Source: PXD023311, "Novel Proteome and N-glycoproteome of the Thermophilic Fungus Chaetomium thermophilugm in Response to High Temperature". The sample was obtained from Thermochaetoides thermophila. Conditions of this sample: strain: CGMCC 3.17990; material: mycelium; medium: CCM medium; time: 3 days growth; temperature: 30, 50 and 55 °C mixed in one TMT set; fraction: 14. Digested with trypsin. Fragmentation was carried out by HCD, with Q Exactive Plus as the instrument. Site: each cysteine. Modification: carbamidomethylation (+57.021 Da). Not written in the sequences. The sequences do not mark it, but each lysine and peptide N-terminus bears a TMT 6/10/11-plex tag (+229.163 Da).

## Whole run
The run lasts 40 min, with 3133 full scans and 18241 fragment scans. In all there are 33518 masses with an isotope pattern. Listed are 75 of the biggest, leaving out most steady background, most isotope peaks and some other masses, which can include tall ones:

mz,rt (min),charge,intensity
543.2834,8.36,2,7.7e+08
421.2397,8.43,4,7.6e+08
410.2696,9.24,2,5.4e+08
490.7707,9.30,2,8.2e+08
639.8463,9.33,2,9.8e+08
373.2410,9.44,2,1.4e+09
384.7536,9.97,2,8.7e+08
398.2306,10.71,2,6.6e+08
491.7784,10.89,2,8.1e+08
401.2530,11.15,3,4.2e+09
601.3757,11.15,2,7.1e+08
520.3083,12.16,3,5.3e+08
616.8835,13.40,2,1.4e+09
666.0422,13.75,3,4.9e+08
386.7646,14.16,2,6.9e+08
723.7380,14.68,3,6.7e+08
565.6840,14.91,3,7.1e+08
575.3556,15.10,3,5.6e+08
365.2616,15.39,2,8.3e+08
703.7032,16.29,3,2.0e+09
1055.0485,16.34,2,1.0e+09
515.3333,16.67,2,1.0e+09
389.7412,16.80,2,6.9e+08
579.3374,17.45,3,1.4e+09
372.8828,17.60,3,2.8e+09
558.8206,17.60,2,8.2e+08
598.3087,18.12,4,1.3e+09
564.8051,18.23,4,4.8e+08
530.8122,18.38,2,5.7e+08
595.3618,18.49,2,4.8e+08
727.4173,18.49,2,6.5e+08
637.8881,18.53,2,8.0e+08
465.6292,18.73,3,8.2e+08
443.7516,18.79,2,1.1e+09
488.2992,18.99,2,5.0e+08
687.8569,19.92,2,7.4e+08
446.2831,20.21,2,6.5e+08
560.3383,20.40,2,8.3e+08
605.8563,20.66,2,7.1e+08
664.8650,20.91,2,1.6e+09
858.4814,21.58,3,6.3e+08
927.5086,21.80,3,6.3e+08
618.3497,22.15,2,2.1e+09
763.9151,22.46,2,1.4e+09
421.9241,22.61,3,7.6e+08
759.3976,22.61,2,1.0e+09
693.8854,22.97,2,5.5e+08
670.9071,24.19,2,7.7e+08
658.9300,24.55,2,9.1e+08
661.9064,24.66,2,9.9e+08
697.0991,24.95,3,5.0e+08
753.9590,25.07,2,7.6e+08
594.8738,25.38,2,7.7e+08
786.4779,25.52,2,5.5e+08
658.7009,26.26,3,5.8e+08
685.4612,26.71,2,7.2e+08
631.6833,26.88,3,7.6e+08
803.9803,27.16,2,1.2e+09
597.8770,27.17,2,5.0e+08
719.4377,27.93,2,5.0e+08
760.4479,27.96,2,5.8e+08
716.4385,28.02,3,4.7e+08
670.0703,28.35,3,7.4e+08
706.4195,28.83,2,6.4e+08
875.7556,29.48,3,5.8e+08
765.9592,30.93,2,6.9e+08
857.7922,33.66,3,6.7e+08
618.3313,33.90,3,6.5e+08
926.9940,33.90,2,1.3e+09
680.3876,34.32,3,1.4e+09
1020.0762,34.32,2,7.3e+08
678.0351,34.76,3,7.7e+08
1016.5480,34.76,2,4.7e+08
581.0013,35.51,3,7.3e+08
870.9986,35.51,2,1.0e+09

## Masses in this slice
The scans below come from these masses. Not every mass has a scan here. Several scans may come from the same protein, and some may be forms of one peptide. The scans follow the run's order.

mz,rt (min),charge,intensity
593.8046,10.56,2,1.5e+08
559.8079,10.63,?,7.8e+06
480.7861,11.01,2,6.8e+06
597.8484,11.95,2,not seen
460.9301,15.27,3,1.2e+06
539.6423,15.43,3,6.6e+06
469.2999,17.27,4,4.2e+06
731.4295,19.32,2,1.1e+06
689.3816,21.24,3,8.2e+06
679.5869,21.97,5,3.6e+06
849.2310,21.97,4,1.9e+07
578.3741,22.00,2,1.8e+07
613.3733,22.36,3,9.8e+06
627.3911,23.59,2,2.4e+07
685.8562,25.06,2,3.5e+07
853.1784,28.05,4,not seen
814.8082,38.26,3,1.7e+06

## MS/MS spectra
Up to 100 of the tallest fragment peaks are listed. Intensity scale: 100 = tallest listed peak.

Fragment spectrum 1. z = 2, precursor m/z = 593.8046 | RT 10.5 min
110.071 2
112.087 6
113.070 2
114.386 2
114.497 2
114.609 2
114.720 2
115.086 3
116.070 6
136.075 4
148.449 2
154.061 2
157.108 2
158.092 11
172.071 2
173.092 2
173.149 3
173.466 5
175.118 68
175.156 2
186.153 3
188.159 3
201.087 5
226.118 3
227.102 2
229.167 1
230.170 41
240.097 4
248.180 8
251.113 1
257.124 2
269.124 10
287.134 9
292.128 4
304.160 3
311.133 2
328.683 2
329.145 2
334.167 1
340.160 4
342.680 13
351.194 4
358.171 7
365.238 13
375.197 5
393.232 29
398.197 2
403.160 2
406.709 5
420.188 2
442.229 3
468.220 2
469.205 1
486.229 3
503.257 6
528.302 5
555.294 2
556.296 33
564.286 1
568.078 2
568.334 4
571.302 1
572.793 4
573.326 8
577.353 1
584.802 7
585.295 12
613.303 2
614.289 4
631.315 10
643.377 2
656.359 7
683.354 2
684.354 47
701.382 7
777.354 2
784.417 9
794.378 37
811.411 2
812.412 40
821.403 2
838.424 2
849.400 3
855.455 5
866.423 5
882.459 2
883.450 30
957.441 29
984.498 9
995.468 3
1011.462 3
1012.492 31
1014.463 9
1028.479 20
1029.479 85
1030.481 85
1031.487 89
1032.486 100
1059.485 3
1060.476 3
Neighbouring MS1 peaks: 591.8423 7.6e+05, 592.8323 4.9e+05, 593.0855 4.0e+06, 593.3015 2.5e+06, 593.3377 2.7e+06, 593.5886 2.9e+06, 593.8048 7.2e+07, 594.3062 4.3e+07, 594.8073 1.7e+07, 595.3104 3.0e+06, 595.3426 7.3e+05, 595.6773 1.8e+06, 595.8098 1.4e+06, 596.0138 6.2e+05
Shortlist:
#1 YYQQAER	0.99
Source protein: NADH-ubiquinone oxidoreductase-like protein (CTHT_0011100, G0S0S8, Chaetomium thermophilum)
Fragment assignments: y1 at 175.118 | y2 at 304.160 | y3 at 375.197 | y4 at 503.257 | y5 at 631.315 | y6 at 794.378 | b1 at 393.232 | b2 at 556.296 | b3 at 684.354 | b4 at 812.412 | b5 at 883.450 | b6 at 1012.492 | y1-18 at 157.108 | y1-17 at 158.092 | y2-17 at 287.134 | y3-17 at 358.171 | y4-17 at 486.229 | y5-18 at 613.303 | y5-17 at 614.289 | y6-17 at 777.354 | b5-17 at 866.423 | b6-17 at 995.468 | a1 at 365.238 | a2 at 528.302 | a3 at 656.359 | a4 at 784.417 | a5 at 855.455 | a6 at 984.498 | precursor-18^2+ at 584.802 | precursor-17^2+ at 585.295 | int. QAE-18 at 311.133 | int. QAE at 329.145 | int. YQQ at 420.188 | Imm-R-17 at 112.087 | Imm-Y at 136.075 | whole tag at 230.170

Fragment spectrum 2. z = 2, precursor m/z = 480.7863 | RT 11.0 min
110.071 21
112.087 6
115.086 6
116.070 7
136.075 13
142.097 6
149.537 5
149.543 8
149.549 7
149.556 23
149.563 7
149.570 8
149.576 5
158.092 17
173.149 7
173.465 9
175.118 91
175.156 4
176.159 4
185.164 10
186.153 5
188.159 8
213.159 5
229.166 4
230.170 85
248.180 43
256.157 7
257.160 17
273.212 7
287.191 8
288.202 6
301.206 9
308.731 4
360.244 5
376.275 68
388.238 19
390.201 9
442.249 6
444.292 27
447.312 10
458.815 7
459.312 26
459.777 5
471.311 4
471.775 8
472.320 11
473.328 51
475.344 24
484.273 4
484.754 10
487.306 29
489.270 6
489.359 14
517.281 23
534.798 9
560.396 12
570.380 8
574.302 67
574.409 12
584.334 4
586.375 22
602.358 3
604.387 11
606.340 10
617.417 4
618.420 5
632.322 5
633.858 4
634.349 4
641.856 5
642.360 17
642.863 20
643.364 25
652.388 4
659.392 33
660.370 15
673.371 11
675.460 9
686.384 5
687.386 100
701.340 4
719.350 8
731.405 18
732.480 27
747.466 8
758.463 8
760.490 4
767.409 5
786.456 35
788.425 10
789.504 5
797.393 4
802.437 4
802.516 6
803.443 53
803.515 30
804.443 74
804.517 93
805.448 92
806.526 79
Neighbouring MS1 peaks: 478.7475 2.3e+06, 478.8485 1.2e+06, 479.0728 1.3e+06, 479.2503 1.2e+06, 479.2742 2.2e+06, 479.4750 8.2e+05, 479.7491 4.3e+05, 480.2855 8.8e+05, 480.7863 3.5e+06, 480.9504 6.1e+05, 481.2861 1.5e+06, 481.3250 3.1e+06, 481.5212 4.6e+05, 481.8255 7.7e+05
Shortlist:
#1 ASEGLVR	0.99
Source protein: RING-type domain-containing protein (CTHT_0064260, G0SEM3, Chaetomium thermophilum)
Fragment assignments: y1 at 175.118 | y4 at 444.292 | y6 at 660.370 | b1 at 301.206 | b2 at 388.238 | b3 at 517.281 | b4 at 574.302 | b5 at 687.386 | b6 at 786.456 | y1-17 at 158.092 | y2-17 at 257.160 | y6-18 at 642.360 | a1 at 273.212 | a2 at 360.244 | a5 at 659.392 | a6 at 758.463 | Imm-R-17 at 112.087 | whole tag at 230.170

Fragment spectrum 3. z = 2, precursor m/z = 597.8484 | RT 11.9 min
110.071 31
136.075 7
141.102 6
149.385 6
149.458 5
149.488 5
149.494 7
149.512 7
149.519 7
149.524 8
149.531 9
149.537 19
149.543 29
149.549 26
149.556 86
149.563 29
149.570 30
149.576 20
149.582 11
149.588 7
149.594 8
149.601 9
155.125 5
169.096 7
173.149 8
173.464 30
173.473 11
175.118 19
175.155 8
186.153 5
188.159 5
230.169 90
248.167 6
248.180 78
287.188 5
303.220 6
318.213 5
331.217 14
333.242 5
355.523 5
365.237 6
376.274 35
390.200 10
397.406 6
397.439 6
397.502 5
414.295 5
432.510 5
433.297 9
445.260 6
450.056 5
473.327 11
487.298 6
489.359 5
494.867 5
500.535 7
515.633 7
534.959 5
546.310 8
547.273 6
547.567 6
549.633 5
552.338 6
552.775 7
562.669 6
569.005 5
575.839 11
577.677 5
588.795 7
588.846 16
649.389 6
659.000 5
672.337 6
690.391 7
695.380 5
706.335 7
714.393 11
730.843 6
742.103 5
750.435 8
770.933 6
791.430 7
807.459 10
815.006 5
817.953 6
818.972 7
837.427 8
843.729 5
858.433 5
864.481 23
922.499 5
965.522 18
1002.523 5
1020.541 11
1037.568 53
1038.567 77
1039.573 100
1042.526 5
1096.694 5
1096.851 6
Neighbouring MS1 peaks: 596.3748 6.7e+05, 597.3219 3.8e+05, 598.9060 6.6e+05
Shortlist:
#1 TGGTCLK	0.90
Source protein: RING-type domain-containing protein (CTHT_0064260, G0SEM3, Chaetomium thermophilum)
Fragment assignments: y1 at 376.274 | y2 at 489.359 | y3 at 649.389 | y4 at 750.435 | y5 at 807.459 | y6 at 864.481 | b1 at 331.217 | b3 at 445.260 | b4 at 546.310 | b5 at 706.335 | a1 at 303.220 | precursor-18^2+ at 588.846 | whole tag at 230.169

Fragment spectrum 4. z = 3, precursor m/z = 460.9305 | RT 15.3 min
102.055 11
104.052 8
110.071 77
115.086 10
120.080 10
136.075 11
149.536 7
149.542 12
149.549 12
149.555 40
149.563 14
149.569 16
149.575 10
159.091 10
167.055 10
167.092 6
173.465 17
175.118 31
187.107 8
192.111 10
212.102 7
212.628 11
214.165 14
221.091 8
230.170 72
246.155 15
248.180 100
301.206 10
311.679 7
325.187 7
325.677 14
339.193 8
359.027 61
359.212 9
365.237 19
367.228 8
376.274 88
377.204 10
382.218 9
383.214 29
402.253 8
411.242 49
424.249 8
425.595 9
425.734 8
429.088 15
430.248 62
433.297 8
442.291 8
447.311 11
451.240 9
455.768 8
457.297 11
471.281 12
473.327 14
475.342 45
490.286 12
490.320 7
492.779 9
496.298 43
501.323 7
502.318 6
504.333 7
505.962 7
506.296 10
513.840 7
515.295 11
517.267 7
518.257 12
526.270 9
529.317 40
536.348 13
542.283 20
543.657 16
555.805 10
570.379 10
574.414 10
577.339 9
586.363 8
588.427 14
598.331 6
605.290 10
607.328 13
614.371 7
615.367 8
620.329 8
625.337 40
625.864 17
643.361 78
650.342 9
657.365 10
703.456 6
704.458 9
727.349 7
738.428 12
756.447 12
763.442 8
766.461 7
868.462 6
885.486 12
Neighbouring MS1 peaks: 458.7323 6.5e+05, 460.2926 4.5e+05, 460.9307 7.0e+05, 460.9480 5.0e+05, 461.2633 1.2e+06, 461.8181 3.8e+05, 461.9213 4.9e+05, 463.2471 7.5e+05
Shortlist:
#1 AQ[+0.9840]VNLELHAR	0.99
Source protein: Adenylosuccinate synthetase (CTHT_0026290, G0S6I0, Chaetomium thermophilum)
Fragment assignments: y1 at 175.118 | y2 at 246.155 | y3 at 383.214 | y3^2+ at 192.111 | y4 at 496.298 | y5 at 625.337 | y6 at 738.428 | b1 at 301.206 | b2 at 430.248 | b3 at 529.317 | b4 at 643.361 | b5 at 756.447 | b6 at 885.486 | y5-18 at 607.328 | b6-17 at 868.462 | a2 at 402.253 | a3 at 501.323 | a4 at 615.367 | Imm-E at 102.055 | Imm-H at 110.071 | whole tag at 230.170

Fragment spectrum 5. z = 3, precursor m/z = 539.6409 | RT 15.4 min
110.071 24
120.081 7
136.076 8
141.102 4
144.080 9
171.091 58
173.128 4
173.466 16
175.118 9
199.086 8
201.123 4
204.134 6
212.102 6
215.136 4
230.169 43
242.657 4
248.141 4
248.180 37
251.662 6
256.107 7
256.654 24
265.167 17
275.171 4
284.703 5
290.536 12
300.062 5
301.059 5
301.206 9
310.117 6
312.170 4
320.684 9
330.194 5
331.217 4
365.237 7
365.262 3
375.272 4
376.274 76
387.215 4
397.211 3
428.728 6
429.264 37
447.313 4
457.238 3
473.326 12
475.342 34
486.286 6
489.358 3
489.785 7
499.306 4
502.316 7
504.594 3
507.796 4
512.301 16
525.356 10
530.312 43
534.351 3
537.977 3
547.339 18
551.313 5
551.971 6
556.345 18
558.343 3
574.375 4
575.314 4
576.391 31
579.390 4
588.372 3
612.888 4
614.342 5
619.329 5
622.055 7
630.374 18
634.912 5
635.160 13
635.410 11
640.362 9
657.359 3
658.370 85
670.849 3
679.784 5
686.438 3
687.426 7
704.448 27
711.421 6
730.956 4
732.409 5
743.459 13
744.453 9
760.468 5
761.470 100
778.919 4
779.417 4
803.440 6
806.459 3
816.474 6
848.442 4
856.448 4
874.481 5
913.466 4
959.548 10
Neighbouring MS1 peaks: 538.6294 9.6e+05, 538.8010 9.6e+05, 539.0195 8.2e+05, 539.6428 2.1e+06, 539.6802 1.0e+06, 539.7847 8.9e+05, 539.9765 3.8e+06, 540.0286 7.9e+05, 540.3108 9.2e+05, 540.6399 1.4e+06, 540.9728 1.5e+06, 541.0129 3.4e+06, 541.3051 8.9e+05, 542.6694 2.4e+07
Shortlist: unknown

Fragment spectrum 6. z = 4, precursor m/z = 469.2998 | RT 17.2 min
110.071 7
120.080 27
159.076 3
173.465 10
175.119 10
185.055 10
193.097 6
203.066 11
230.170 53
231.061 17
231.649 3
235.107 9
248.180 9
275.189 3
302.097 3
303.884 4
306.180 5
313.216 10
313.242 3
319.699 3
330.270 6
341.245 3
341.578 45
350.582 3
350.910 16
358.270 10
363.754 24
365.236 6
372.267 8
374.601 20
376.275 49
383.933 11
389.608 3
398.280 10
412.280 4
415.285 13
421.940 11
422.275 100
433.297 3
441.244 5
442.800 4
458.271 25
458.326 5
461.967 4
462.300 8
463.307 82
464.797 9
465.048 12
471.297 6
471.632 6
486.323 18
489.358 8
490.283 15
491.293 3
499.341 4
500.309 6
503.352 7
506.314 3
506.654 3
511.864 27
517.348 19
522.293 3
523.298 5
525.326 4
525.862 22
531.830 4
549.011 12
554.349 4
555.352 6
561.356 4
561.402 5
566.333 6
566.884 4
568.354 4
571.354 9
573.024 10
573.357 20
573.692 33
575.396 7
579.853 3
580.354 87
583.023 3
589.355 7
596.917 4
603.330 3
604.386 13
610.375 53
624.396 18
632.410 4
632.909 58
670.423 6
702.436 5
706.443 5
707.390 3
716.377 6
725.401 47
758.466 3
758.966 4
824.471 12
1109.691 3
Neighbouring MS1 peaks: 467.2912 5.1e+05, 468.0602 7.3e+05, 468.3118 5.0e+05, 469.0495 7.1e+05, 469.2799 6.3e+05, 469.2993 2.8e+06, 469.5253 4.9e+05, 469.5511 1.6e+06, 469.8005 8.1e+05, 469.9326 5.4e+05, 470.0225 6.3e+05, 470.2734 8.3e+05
Shortlist:
#1 RKPPIVDFSK	0.99
Source protein: RING-type domain-containing protein (CTHT_0064260, G0SEM3, Chaetomium thermophilum)
Fragment assignments: y1 at 376.275 | y2 at 463.307 | y3 at 610.375 | y4 at 725.401 | y5 at 824.471 | y8^2+ at 566.333 | b2^2+ at 372.267 | b4^3+ at 313.216 | b5^2+ at 525.862 | b5^3+ at 350.910 | b6^2+ at 575.396 | b6^3+ at 383.933 | b7^2+ at 632.909 | b7^3+ at 422.275 | b8^2+ at 706.443 | b8^3+ at 471.297 | b9^3+ at 500.309 | y4-18 at 707.390 | b2-17^2+ at 363.754 | b3-17^2+ at 412.280 | b5-17^2+ at 517.348 | b6-17^2+ at 566.884 | b7-17^2+ at 624.396 | precursor-18^4+ at 464.797 | precursor-17^4+ at 465.048 | int. FS at 235.107 | int. PPIVD at 522.293 | Imm-F at 120.080 | whole tag at 230.170 | b8^3+ isotope at 471.632

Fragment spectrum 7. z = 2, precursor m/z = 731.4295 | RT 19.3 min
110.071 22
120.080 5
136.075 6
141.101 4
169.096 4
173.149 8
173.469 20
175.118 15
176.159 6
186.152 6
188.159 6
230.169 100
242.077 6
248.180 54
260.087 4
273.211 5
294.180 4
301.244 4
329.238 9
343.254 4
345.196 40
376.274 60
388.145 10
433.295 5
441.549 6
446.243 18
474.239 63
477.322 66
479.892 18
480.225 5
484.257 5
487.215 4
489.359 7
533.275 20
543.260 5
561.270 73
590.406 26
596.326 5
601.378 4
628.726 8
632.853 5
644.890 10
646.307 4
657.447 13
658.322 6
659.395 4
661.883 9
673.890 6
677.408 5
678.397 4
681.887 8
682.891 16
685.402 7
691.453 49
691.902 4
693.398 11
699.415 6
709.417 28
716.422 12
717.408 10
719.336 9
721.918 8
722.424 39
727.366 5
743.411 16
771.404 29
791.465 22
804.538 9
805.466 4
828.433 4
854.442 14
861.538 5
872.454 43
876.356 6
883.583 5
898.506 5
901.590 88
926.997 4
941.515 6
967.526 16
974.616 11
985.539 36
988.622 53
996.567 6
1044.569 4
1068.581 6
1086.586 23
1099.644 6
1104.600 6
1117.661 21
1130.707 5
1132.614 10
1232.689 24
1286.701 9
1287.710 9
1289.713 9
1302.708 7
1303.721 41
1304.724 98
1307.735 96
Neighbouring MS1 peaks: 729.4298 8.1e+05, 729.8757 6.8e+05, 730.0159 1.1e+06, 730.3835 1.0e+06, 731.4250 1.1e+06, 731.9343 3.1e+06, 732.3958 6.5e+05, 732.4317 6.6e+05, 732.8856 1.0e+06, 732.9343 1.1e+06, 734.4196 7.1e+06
Shortlist:
#1 DESPITITK	0.99
Source protein: Acylphosphatase-like domain-containing protein (CTHT_0009720, G0S0E4, Chaetomium thermophilum)
Fragment assignments: y1 at 376.274 | y2 at 477.322 | y3 at 590.406 | y4 at 691.453 | y5 at 804.538 | y6 at 901.590 | y7 at 988.622 | y8 at 1117.661 | b1 at 345.196 | b2 at 474.239 | b3 at 561.270 | b4 at 658.322 | b5 at 771.404 | b6 at 872.454 | b7 at 985.539 | b8 at 1086.586 | y6-18 at 883.583 | y8-18 at 1099.644 | b3-18 at 543.260 | b6-18 at 854.442 | b7-18 at 967.526 | b8-18 at 1068.581 | a2 at 446.243 | a3 at 533.275 | a5 at 743.411 | precursor-18^2+ at 722.424 | whole tag at 230.169

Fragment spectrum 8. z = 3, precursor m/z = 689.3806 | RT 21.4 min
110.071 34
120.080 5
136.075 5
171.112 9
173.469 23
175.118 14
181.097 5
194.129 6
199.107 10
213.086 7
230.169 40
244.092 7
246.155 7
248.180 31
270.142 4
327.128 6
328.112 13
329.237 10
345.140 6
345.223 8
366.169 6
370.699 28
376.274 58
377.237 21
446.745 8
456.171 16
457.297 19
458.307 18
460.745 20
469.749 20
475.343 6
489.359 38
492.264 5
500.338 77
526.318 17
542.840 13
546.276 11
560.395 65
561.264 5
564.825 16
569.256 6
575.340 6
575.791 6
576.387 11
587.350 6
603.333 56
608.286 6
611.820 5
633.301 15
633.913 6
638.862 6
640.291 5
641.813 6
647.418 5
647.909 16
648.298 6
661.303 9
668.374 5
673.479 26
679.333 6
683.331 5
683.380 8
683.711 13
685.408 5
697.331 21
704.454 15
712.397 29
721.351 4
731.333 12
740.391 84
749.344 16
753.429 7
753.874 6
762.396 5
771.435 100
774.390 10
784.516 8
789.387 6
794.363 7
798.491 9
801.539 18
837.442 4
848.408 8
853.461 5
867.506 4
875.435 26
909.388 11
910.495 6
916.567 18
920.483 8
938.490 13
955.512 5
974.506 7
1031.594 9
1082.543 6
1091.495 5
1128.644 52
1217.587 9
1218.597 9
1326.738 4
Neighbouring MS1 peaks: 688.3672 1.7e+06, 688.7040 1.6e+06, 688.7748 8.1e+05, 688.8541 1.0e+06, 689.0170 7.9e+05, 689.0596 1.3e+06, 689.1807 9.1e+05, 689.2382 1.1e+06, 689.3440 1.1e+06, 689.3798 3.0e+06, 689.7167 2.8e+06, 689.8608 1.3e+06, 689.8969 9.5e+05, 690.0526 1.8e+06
Shortlist:
#1 FPEHPTPDDQLALK	0.99
Source protein: Sulfhydryl oxidase (CTHT_0000090, G0RXR2, Chaetomium thermophilum)
Fragment assignments: y1 at 376.274 | y2 at 489.359 | y3 at 560.395 | y4 at 673.479 | y5 at 801.539 | y6 at 916.567 | y7 at 1031.594 | y8 at 1128.644 | y8^2+ at 564.825 | y10 at 1326.738 | b1 at 377.237 | b3 at 603.333 | b4 at 740.391 | b4^2+ at 370.699 | b5 at 837.442 | b6 at 938.490 | b6^2+ at 469.749 | b8^2+ at 575.791 | b9^2+ at 633.301 | b10^2+ at 697.331 | b11^2+ at 753.874 | b12^2+ at 789.387 | y5-17 at 784.516 | b6-18 at 920.483 | b6-18^2+ at 460.745 | a3 at 575.340 | a4 at 712.397 | a6 at 910.495 | precursor-18^3+ at 683.380 | precursor-17^3+ at 683.711 | int. PT-28 at 171.112 | int. PT-18 at 181.097 | int. PT at 199.107 | int. PD at 213.086 | int. DQ at 244.092 | int. PDD at 328.112 | int. PDDQ at 456.171 | int. PDDQL at 569.256 | int. PDDQLA at 640.291 | Imm-H at 110.071 | Imm-F at 120.080 | whole tag at 230.169

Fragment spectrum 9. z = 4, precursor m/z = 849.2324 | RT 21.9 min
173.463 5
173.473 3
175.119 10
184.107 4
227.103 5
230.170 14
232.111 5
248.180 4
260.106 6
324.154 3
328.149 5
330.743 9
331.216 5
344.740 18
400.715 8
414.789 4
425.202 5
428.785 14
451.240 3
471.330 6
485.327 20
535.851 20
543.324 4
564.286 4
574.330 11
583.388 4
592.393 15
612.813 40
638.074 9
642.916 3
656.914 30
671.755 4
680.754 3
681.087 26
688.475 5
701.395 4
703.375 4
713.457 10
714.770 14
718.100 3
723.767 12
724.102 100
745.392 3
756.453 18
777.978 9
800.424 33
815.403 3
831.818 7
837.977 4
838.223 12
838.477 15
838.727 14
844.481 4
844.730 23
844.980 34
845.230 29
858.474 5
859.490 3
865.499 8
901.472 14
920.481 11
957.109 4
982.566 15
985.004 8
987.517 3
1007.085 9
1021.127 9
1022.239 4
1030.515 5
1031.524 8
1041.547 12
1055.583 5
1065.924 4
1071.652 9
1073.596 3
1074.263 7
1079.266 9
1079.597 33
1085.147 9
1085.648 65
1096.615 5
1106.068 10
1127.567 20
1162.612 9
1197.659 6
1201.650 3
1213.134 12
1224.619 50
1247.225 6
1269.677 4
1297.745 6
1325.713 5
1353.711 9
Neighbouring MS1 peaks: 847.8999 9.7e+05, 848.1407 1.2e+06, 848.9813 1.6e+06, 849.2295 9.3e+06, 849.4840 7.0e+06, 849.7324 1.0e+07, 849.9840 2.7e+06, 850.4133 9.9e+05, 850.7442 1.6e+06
Shortlist:
#1 TKPAITLELEKEEPPETPETVAQR	0.99
Source protein: 3-dehydrosphinganine reductase (CTHT_0022810, G0S4H2, Chaetomium thermophilum)
Fragment assignments: y1 at 175.119 | y5 at 574.330 | y6 at 703.375 | y7 at 800.424 | y7^2+ at 400.715 | y8 at 901.472 | y8^2+ at 451.240 | y9 at 1030.515 | y10 at 1127.567 | y10^2+ at 564.286 | y11 at 1224.619 | y11^2+ at 612.813 | y14^2+ at 920.481 | y15^2+ at 985.004 | y16^2+ at 1041.547 | y17^2+ at 1106.068 | y18^2+ at 1162.612 | y19^2+ at 1213.134 | y20^2+ at 1269.677 | y22^2+ at 1353.711 | b1 at 331.216 | b2 at 688.475 | b2^2+ at 344.740 | b4^2+ at 428.785 | b5^2+ at 485.327 | b6^2+ at 535.851 | b7^2+ at 592.393 | b8^2+ at 656.914 | b9^2+ at 713.457 | b10^2+ at 777.978 | b11^3+ at 638.074 | b12^2+ at 1021.127 | b12^3+ at 681.087 | b13^2+ at 1085.648 | b13^3+ at 724.102 | b14^3+ at 756.453 | b16^2+ at 1247.225 | b16^3+ at 831.818 | b17^2+ at 1297.745 | b17^3+ at 865.499 | b7-18^2+ at 583.388 | precursor-18^4+ at 844.730 | precursor-17^4+ at 844.980 | int. EP at 227.103 | int. EPP at 324.154 | int. PET at 328.149 | int. PPET at 425.202 | int. EKEE at 745.392 | whole tag at 230.170 | precursor-17^4+ isotope at 845.230

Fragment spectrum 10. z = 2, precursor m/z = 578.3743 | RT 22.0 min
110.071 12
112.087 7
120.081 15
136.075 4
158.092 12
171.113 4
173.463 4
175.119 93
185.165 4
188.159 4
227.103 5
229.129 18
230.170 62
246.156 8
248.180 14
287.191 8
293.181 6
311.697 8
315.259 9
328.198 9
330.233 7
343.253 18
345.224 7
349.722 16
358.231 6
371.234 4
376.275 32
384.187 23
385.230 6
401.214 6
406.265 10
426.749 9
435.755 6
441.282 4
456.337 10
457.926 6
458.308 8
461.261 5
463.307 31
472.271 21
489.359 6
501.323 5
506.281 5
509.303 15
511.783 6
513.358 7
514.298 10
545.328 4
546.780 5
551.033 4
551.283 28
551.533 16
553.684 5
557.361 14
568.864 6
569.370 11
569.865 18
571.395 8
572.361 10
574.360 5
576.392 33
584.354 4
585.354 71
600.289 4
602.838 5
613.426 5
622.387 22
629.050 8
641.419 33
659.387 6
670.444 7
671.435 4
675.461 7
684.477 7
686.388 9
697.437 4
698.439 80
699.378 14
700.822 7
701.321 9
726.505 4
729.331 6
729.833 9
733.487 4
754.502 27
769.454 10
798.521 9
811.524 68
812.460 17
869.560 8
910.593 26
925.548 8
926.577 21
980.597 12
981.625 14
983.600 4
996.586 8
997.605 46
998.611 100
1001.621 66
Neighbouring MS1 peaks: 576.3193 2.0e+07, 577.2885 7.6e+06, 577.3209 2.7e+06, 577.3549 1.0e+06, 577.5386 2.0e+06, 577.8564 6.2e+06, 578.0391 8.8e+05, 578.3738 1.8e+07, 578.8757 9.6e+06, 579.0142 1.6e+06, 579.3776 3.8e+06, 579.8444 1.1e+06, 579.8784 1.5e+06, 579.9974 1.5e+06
Shortlist:
#1 GANLILVAR	0.99
Source protein: 3-dehydrosphinganine reductase (CTHT_0022810, G0S4H2, Chaetomium thermophilum)
Fragment assignments: y1 at 175.119 | y2 at 246.156 | y3 at 345.224 | y4 at 458.308 | y5 at 571.395 | y6 at 684.477 | y7 at 798.521 | y8 at 869.560 | b1 at 287.191 | b2 at 358.231 | b3 at 472.271 | b4 at 585.354 | b5 at 698.439 | b6 at 811.524 | b7 at 910.593 | b8 at 981.625 | y1-17 at 158.092 | y2-17 at 229.129 | y3-17 at 328.198 | y4-17 at 441.282 | a2 at 330.233 | a4 at 557.361 | a5 at 670.444 | precursor-18^2+ at 569.370 | precursor-17^2+ at 569.865 | Imm-R-17 at 112.087 | whole tag at 230.170

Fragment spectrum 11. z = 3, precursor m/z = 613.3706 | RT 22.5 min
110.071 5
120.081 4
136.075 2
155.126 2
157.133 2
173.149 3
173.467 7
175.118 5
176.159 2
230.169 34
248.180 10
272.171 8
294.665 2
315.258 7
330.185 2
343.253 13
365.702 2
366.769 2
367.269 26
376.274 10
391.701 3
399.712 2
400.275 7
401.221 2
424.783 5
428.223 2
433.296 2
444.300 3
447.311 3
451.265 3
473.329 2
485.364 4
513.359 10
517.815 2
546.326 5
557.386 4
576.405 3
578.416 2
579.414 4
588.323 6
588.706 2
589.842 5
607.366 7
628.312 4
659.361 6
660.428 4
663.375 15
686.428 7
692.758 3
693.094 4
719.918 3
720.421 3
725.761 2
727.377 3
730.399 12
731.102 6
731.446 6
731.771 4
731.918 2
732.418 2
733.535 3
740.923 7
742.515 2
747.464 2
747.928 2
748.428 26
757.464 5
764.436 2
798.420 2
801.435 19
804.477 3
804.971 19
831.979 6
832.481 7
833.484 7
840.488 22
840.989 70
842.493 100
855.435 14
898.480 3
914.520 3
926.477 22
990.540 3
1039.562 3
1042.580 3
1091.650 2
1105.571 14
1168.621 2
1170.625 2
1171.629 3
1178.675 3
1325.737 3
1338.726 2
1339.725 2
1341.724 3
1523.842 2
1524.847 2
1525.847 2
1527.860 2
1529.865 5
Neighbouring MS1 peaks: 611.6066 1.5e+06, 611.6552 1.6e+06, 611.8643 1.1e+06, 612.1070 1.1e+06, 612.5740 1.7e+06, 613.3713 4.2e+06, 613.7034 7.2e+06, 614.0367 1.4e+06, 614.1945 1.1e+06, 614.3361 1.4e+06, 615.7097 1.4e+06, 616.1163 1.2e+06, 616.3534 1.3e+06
Shortlist:
#1 LGIFSGGEDKK	0.99
Source protein: Ribosome biogenesis protein YTM1 (YTM1, G0SFB5, Chaetomium thermophilum)
Fragment assignments: y1 at 376.274 | y2 at 733.535 | y2^2+ at 367.269 | y3^2+ at 424.783 | y5^2+ at 517.815 | y6 at 1091.650 | y6^2+ at 546.326 | y7 at 1178.675 | y7^2+ at 589.842 | y8 at 1325.737 | y8^2+ at 663.375 | y9^2+ at 719.918 | y10^2+ at 748.428 | b1 at 343.253 | b2 at 400.275 | b3 at 513.359 | b4 at 660.428 | b5 at 747.464 | b6 at 804.477 | b8 at 990.540 | b9 at 1105.571 | b10^2+ at 731.918 | a1 at 315.258 | a3 at 485.364 | precursor-18^3+ at 607.366 | Imm-F at 120.081 | whole tag at 230.169 | y9^2+ isotope at 720.421 | b10^2+ isotope at 732.418
Further peaks fit a co-eluting peptide: TLLEAIDAIEPPKRPTDKPLR, 5+, precursor 612.97. Ions: y1 at 175.118 | b2 at 444.300 | b3 at 557.386 | b4 at 686.428 | y4 at 742.515 | b5 at 757.464

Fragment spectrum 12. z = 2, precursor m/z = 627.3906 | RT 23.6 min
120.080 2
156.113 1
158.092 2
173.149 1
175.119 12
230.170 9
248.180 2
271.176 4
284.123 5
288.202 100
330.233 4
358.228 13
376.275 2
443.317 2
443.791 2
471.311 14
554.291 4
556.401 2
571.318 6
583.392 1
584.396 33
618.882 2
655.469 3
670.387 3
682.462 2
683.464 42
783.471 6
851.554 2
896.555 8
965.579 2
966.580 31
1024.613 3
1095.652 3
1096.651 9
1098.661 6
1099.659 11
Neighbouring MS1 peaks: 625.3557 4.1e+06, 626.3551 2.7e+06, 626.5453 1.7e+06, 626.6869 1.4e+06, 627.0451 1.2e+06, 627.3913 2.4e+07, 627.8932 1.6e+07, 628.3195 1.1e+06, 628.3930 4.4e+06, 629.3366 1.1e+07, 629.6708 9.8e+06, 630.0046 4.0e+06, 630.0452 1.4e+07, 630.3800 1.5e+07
Shortlist:
#1 QLLVPADIR	0.99
Source protein: Ribosome biogenesis protein YTM1 (YTM1, G0SFB5, Chaetomium thermophilum)
Fragment assignments: y1 at 175.119 | y2 at 288.202 | y5 at 571.318 | y6 at 670.387 | y7 at 783.471 | y8 at 896.555 | b1 at 358.228 | b2 at 471.311 | b3 at 584.396 | b4 at 683.464 | b6 at 851.554 | b7 at 966.580 | y1-17 at 158.092 | y2-17 at 271.176 | y5-17 at 554.291 | a1 at 330.233 | a2 at 443.317 | a3 at 556.401 | a4 at 655.469 | precursor-17^2+ at 618.882 | int. PAD at 284.123 | whole tag at 230.170

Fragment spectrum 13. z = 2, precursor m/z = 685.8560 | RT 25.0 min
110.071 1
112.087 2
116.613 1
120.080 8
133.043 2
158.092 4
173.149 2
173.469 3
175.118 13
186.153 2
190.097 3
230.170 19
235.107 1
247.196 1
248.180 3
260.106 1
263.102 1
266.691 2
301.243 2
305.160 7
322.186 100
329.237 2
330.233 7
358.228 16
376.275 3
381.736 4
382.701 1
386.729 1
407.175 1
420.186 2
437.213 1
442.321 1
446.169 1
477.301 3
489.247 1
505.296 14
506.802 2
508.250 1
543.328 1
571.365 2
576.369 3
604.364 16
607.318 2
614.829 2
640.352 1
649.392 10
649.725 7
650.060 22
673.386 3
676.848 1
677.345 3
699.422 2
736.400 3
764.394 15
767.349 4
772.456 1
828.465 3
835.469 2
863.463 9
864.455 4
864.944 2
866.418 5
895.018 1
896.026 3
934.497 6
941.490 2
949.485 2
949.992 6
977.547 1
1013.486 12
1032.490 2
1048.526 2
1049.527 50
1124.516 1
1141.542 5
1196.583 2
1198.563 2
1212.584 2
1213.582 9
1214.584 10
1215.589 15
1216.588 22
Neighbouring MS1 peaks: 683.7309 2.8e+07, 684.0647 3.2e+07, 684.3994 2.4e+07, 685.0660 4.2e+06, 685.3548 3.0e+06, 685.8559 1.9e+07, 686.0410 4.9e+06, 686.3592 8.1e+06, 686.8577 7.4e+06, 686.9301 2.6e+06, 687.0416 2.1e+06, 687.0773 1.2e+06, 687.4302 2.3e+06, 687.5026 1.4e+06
Shortlist:
#1 QFVCVADFR	0.99
Source protein: Ribose-5-phosphate isomerase (CTHT_0031680, G0S4N8, Chaetomium thermophilum)
Fragment assignments: y1 at 175.118 | y2 at 322.186 | y3 at 437.213 | y4 at 508.250 | y5 at 607.318 | y6 at 767.349 | y7 at 866.418 | y8 at 1013.486 | b1 at 358.228 | b2 at 505.296 | b3 at 604.364 | b4 at 764.394 | b5 at 863.463 | b6 at 934.497 | b7 at 1049.527 | y1-17 at 158.092 | y2-17 at 305.160 | y3-17 at 420.186 | b7-17 at 1032.490 | a1 at 330.233 | a2 at 477.301 | a3 at 576.369 | a4 at 736.400 | a5 at 835.469 | precursor-18^2+ at 676.848 | precursor-17^2+ at 677.345 | int. DF-28 at 235.107 | int. VC at 260.106 | int. DF at 263.102 | int. FVC at 407.175 | int. CVAD at 446.169 | Imm-R-17 at 112.087 | Imm-F at 120.080 | Imm-C(cam) at 133.043 | whole tag at 230.170

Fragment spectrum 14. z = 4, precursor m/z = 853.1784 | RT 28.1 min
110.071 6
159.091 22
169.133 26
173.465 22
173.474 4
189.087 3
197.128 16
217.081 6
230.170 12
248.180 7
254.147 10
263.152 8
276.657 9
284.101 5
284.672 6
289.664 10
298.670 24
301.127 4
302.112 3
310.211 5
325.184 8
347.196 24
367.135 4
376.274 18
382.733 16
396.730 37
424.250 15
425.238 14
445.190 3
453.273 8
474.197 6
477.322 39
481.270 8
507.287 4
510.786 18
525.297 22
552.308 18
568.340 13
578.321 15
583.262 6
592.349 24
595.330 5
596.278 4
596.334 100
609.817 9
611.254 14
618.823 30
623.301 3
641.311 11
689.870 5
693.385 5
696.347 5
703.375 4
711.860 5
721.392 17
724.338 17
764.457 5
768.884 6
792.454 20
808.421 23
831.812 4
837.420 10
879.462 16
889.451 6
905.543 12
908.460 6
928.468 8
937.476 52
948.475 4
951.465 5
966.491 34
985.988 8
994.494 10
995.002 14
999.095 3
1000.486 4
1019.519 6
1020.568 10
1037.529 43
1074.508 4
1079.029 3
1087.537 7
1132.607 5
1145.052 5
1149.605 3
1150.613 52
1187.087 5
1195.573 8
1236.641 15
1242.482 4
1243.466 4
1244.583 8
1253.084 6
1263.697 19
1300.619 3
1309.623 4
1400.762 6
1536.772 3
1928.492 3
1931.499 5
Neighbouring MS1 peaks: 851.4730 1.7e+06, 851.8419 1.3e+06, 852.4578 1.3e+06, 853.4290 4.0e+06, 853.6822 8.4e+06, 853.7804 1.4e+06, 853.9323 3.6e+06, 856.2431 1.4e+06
Shortlist:
#1 GHTAPVLDTDWNPFNDHIIASASEDTK	0.99
Source protein: Coronin (CTHT_0070970, G0SFI7, Chaetomium thermophilum)
Fragment assignments: y1 at 376.274 | y2 at 477.322 | y3 at 592.349 | y4 at 721.392 | y5 at 808.421 | y6 at 879.462 | y7 at 966.491 | y8 at 1037.529 | y9 at 1150.613 | y10 at 1263.697 | y11 at 1400.762 | y15^2+ at 937.476 | y16^2+ at 994.494 | y17^2+ at 1087.537 | y18^2+ at 1145.052 | y19^2+ at 1195.573 | y20^2+ at 1253.084 | y21^2+ at 1309.623 | b2 at 424.250 | b3 at 525.297 | b3^2+ at 263.152 | b4 at 596.334 | b4^2+ at 298.670 | b5 at 693.385 | b5^2+ at 347.196 | b6 at 792.454 | b6^2+ at 396.730 | b7 at 905.543 | b7^2+ at 453.273 | b8 at 1020.568 | b8^2+ at 510.786 | b10 at 1236.641 | b10^2+ at 618.823 | b11^2+ at 711.860 | b12 at 1536.772 | b12^2+ at 768.884 | b19^2+ at 1187.087 | y4-18 at 703.375 | y7-18 at 948.475 | y8-18 at 1019.519 | y9-18 at 1132.607 | y15-18^2+ at 928.468 | y16-17^2+ at 985.988 | y17-17^2+ at 1079.029 | y20-17^2+ at 1244.583 | y21-18^2+ at 1300.619 | b3-18 at 507.287 | b3-18^2+ at 254.147 | b4-18 at 578.321 | b4-18^2+ at 289.664 | b9-18^2+ at 552.308 | b10-18^2+ at 609.817 | a4 at 568.340 | a6 at 764.457 | int. PV-28 at 169.133 | int. DT-28 at 189.087 | int. PV at 197.128 | int. DT at 217.081 | int. WN at 301.127 | int. DW at 302.112 | int. PVL at 310.211 | int. NDH at 367.135 | int. PVLD at 425.238 | int. LDTD at 445.190 | int. PFND at 474.197 | int. PFNDH at 611.254 | int. PVLDTD at 641.311 | int. PFNDHI at 724.338 | Imm-H at 110.071 | Imm-W at 159.091 | whole tag at 230.170 | y16^2+ isotope at 995.002

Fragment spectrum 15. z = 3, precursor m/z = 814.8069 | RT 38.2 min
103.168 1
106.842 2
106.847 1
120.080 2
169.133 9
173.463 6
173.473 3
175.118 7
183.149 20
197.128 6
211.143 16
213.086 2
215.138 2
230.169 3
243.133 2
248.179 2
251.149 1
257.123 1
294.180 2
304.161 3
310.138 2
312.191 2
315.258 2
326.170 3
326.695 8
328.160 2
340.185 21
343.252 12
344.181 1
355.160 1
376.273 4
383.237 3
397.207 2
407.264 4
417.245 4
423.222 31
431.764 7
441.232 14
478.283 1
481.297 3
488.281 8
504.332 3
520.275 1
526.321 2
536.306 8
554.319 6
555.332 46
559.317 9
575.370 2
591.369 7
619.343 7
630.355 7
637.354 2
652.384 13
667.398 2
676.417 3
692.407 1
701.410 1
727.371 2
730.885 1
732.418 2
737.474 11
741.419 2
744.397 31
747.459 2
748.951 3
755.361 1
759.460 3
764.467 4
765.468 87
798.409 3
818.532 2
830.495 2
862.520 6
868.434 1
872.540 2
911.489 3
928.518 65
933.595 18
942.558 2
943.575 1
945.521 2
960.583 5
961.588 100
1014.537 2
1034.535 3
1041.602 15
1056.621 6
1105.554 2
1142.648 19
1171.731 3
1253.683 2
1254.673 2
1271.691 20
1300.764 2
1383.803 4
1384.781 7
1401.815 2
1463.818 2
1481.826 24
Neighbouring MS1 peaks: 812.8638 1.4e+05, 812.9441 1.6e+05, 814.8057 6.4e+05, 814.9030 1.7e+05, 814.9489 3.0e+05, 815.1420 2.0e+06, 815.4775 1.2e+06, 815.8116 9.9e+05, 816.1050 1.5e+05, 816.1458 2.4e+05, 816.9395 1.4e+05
Shortlist:
#1 LPDPLPVPIETLIANAAALER	0.99
Source protein: Rab GTPase activator-like protein (CTHT_0029820, G0S8G7, Chaetomium thermophilum)
Fragment assignments: y1 at 175.118 | y2 at 304.161 | y3 at 417.245 | y4 at 488.281 | y5 at 559.317 | y6 at 630.355 | y7 at 744.397 | y9 at 928.518 | y10 at 1041.602 | y11 at 1142.648 | y12 at 1271.691 | y13 at 1384.781 | y14 at 1481.826 | y14^2+ at 741.419 | b1 at 343.252 | b3 at 555.332 | b4 at 652.384 | b5 at 765.468 | b6 at 862.520 | b7 at 961.588 | b9 at 1171.731 | b10 at 1300.764 | b11 at 1401.815 | y7-17 at 727.371 | y8-17 at 798.409 | y9-17 at 911.489 | y12-18 at 1253.683 | y12-17 at 1254.673 | y14-18 at 1463.818 | y14-18^2+ at 732.418 | b5-18 at 747.459 | b7-18 at 943.575 | b11-18 at 1383.803 | a1 at 315.258 | a5 at 737.474 | a7 at 933.595 | int. PV-28 at 169.133 | int. PL-28 at 183.149 | int. PV at 197.128 | int. PL at 211.143 | int. PD at 213.086 | int. TL at 215.138 | int. IE at 243.133 | int. ANA at 257.123 | int. PVP at 294.180 | int. PDP at 310.138 | int. DPL at 326.170 | int. ANAA at 328.160 | int. PIE at 340.185 | int. IET at 344.181 | int. PLPV at 407.264 | int. PDPL at 423.222 | int. PIET at 441.232 | int. PDPLP at 520.275 | int. PVPIE at 536.306 | int. PIETL at 554.319 | int. PDPLPV at 619.343 | int. PVPIET at 637.354 | int. PIETLI at 667.398 | whole tag at 230.169

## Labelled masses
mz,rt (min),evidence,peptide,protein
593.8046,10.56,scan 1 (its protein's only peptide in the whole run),YYQQAER,NADH-ubiquinone oxidoreductase-like protein (G0S0S8) (rests on one peptide)
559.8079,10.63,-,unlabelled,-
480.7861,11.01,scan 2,ASEGLVR,RING-type domain-containing protein (G0SEM3)
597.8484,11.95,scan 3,TGGTCLK,RING-type domain-containing protein (G0SEM3)
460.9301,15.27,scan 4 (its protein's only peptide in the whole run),AQ[+0.9840]VNLELHAR,Adenylosuccinate synthetase (G0S6I0) (rests on one peptide)
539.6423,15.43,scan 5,unlabelled,-
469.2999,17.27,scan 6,RKPPIVDFSK,RING-type domain-containing protein (G0SEM3)
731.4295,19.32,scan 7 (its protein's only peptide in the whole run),DESPITITK,Acylphosphatase-like domain-containing protein (G0S0E4) (rests on one peptide)
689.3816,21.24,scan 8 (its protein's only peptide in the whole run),FPEHPTPDDQLALK,Sulfhydryl oxidase (G0RXR2) (rests on one peptide)
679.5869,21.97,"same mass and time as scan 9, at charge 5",TKPAITLELEKEEPPETPETVAQR,3-dehydrosphinganine reductase (G0S4H2)
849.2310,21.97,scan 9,TKPAITLELEKEEPPETPETVAQR,3-dehydrosphinganine reductase (G0S4H2)
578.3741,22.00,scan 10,GANLILVAR,3-dehydrosphinganine reductase (G0S4H2)
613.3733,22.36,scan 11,LGIFSGGEDKK,YTM1
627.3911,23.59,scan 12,QLLVPADIR,YTM1
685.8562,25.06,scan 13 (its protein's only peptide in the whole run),QFVCVADFR,Ribose-5-phosphate isomerase (G0S4N8) (rests on one peptide)
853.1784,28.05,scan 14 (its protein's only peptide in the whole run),GHTAPVLDTDWNPFNDHIIASASEDTK,Coronin (G0SFI7) (rests on one peptide)
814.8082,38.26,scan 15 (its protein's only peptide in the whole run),LPDPLPVPIETLIANAAALER,Rab GTPase activator-like protein (G0S8G7) (rests on one peptide)

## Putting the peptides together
- Scans 2, 3 and 6: 3 peptides of RING-type domain-containing protein (CTHT_0064260, G0SEM3, Chaetomium thermophilum). These scans cover residues 208-214, 329-338 and 1022-1028 of its 1106 residues.
- Scans 9 and 10: 2 peptides of 3-dehydrosphinganine reductase (CTHT_0022810, G0S4H2, Chaetomium thermophilum). These scans cover residues 38-46 and 225-248 of its 325 residues.
- Scans 11 and 12: 2 peptides of Ribosome biogenesis protein YTM1 (YTM1, G0SFB5, Chaetomium thermophilum). These scans cover residues 34-42 and 471-481 of its 495 residues.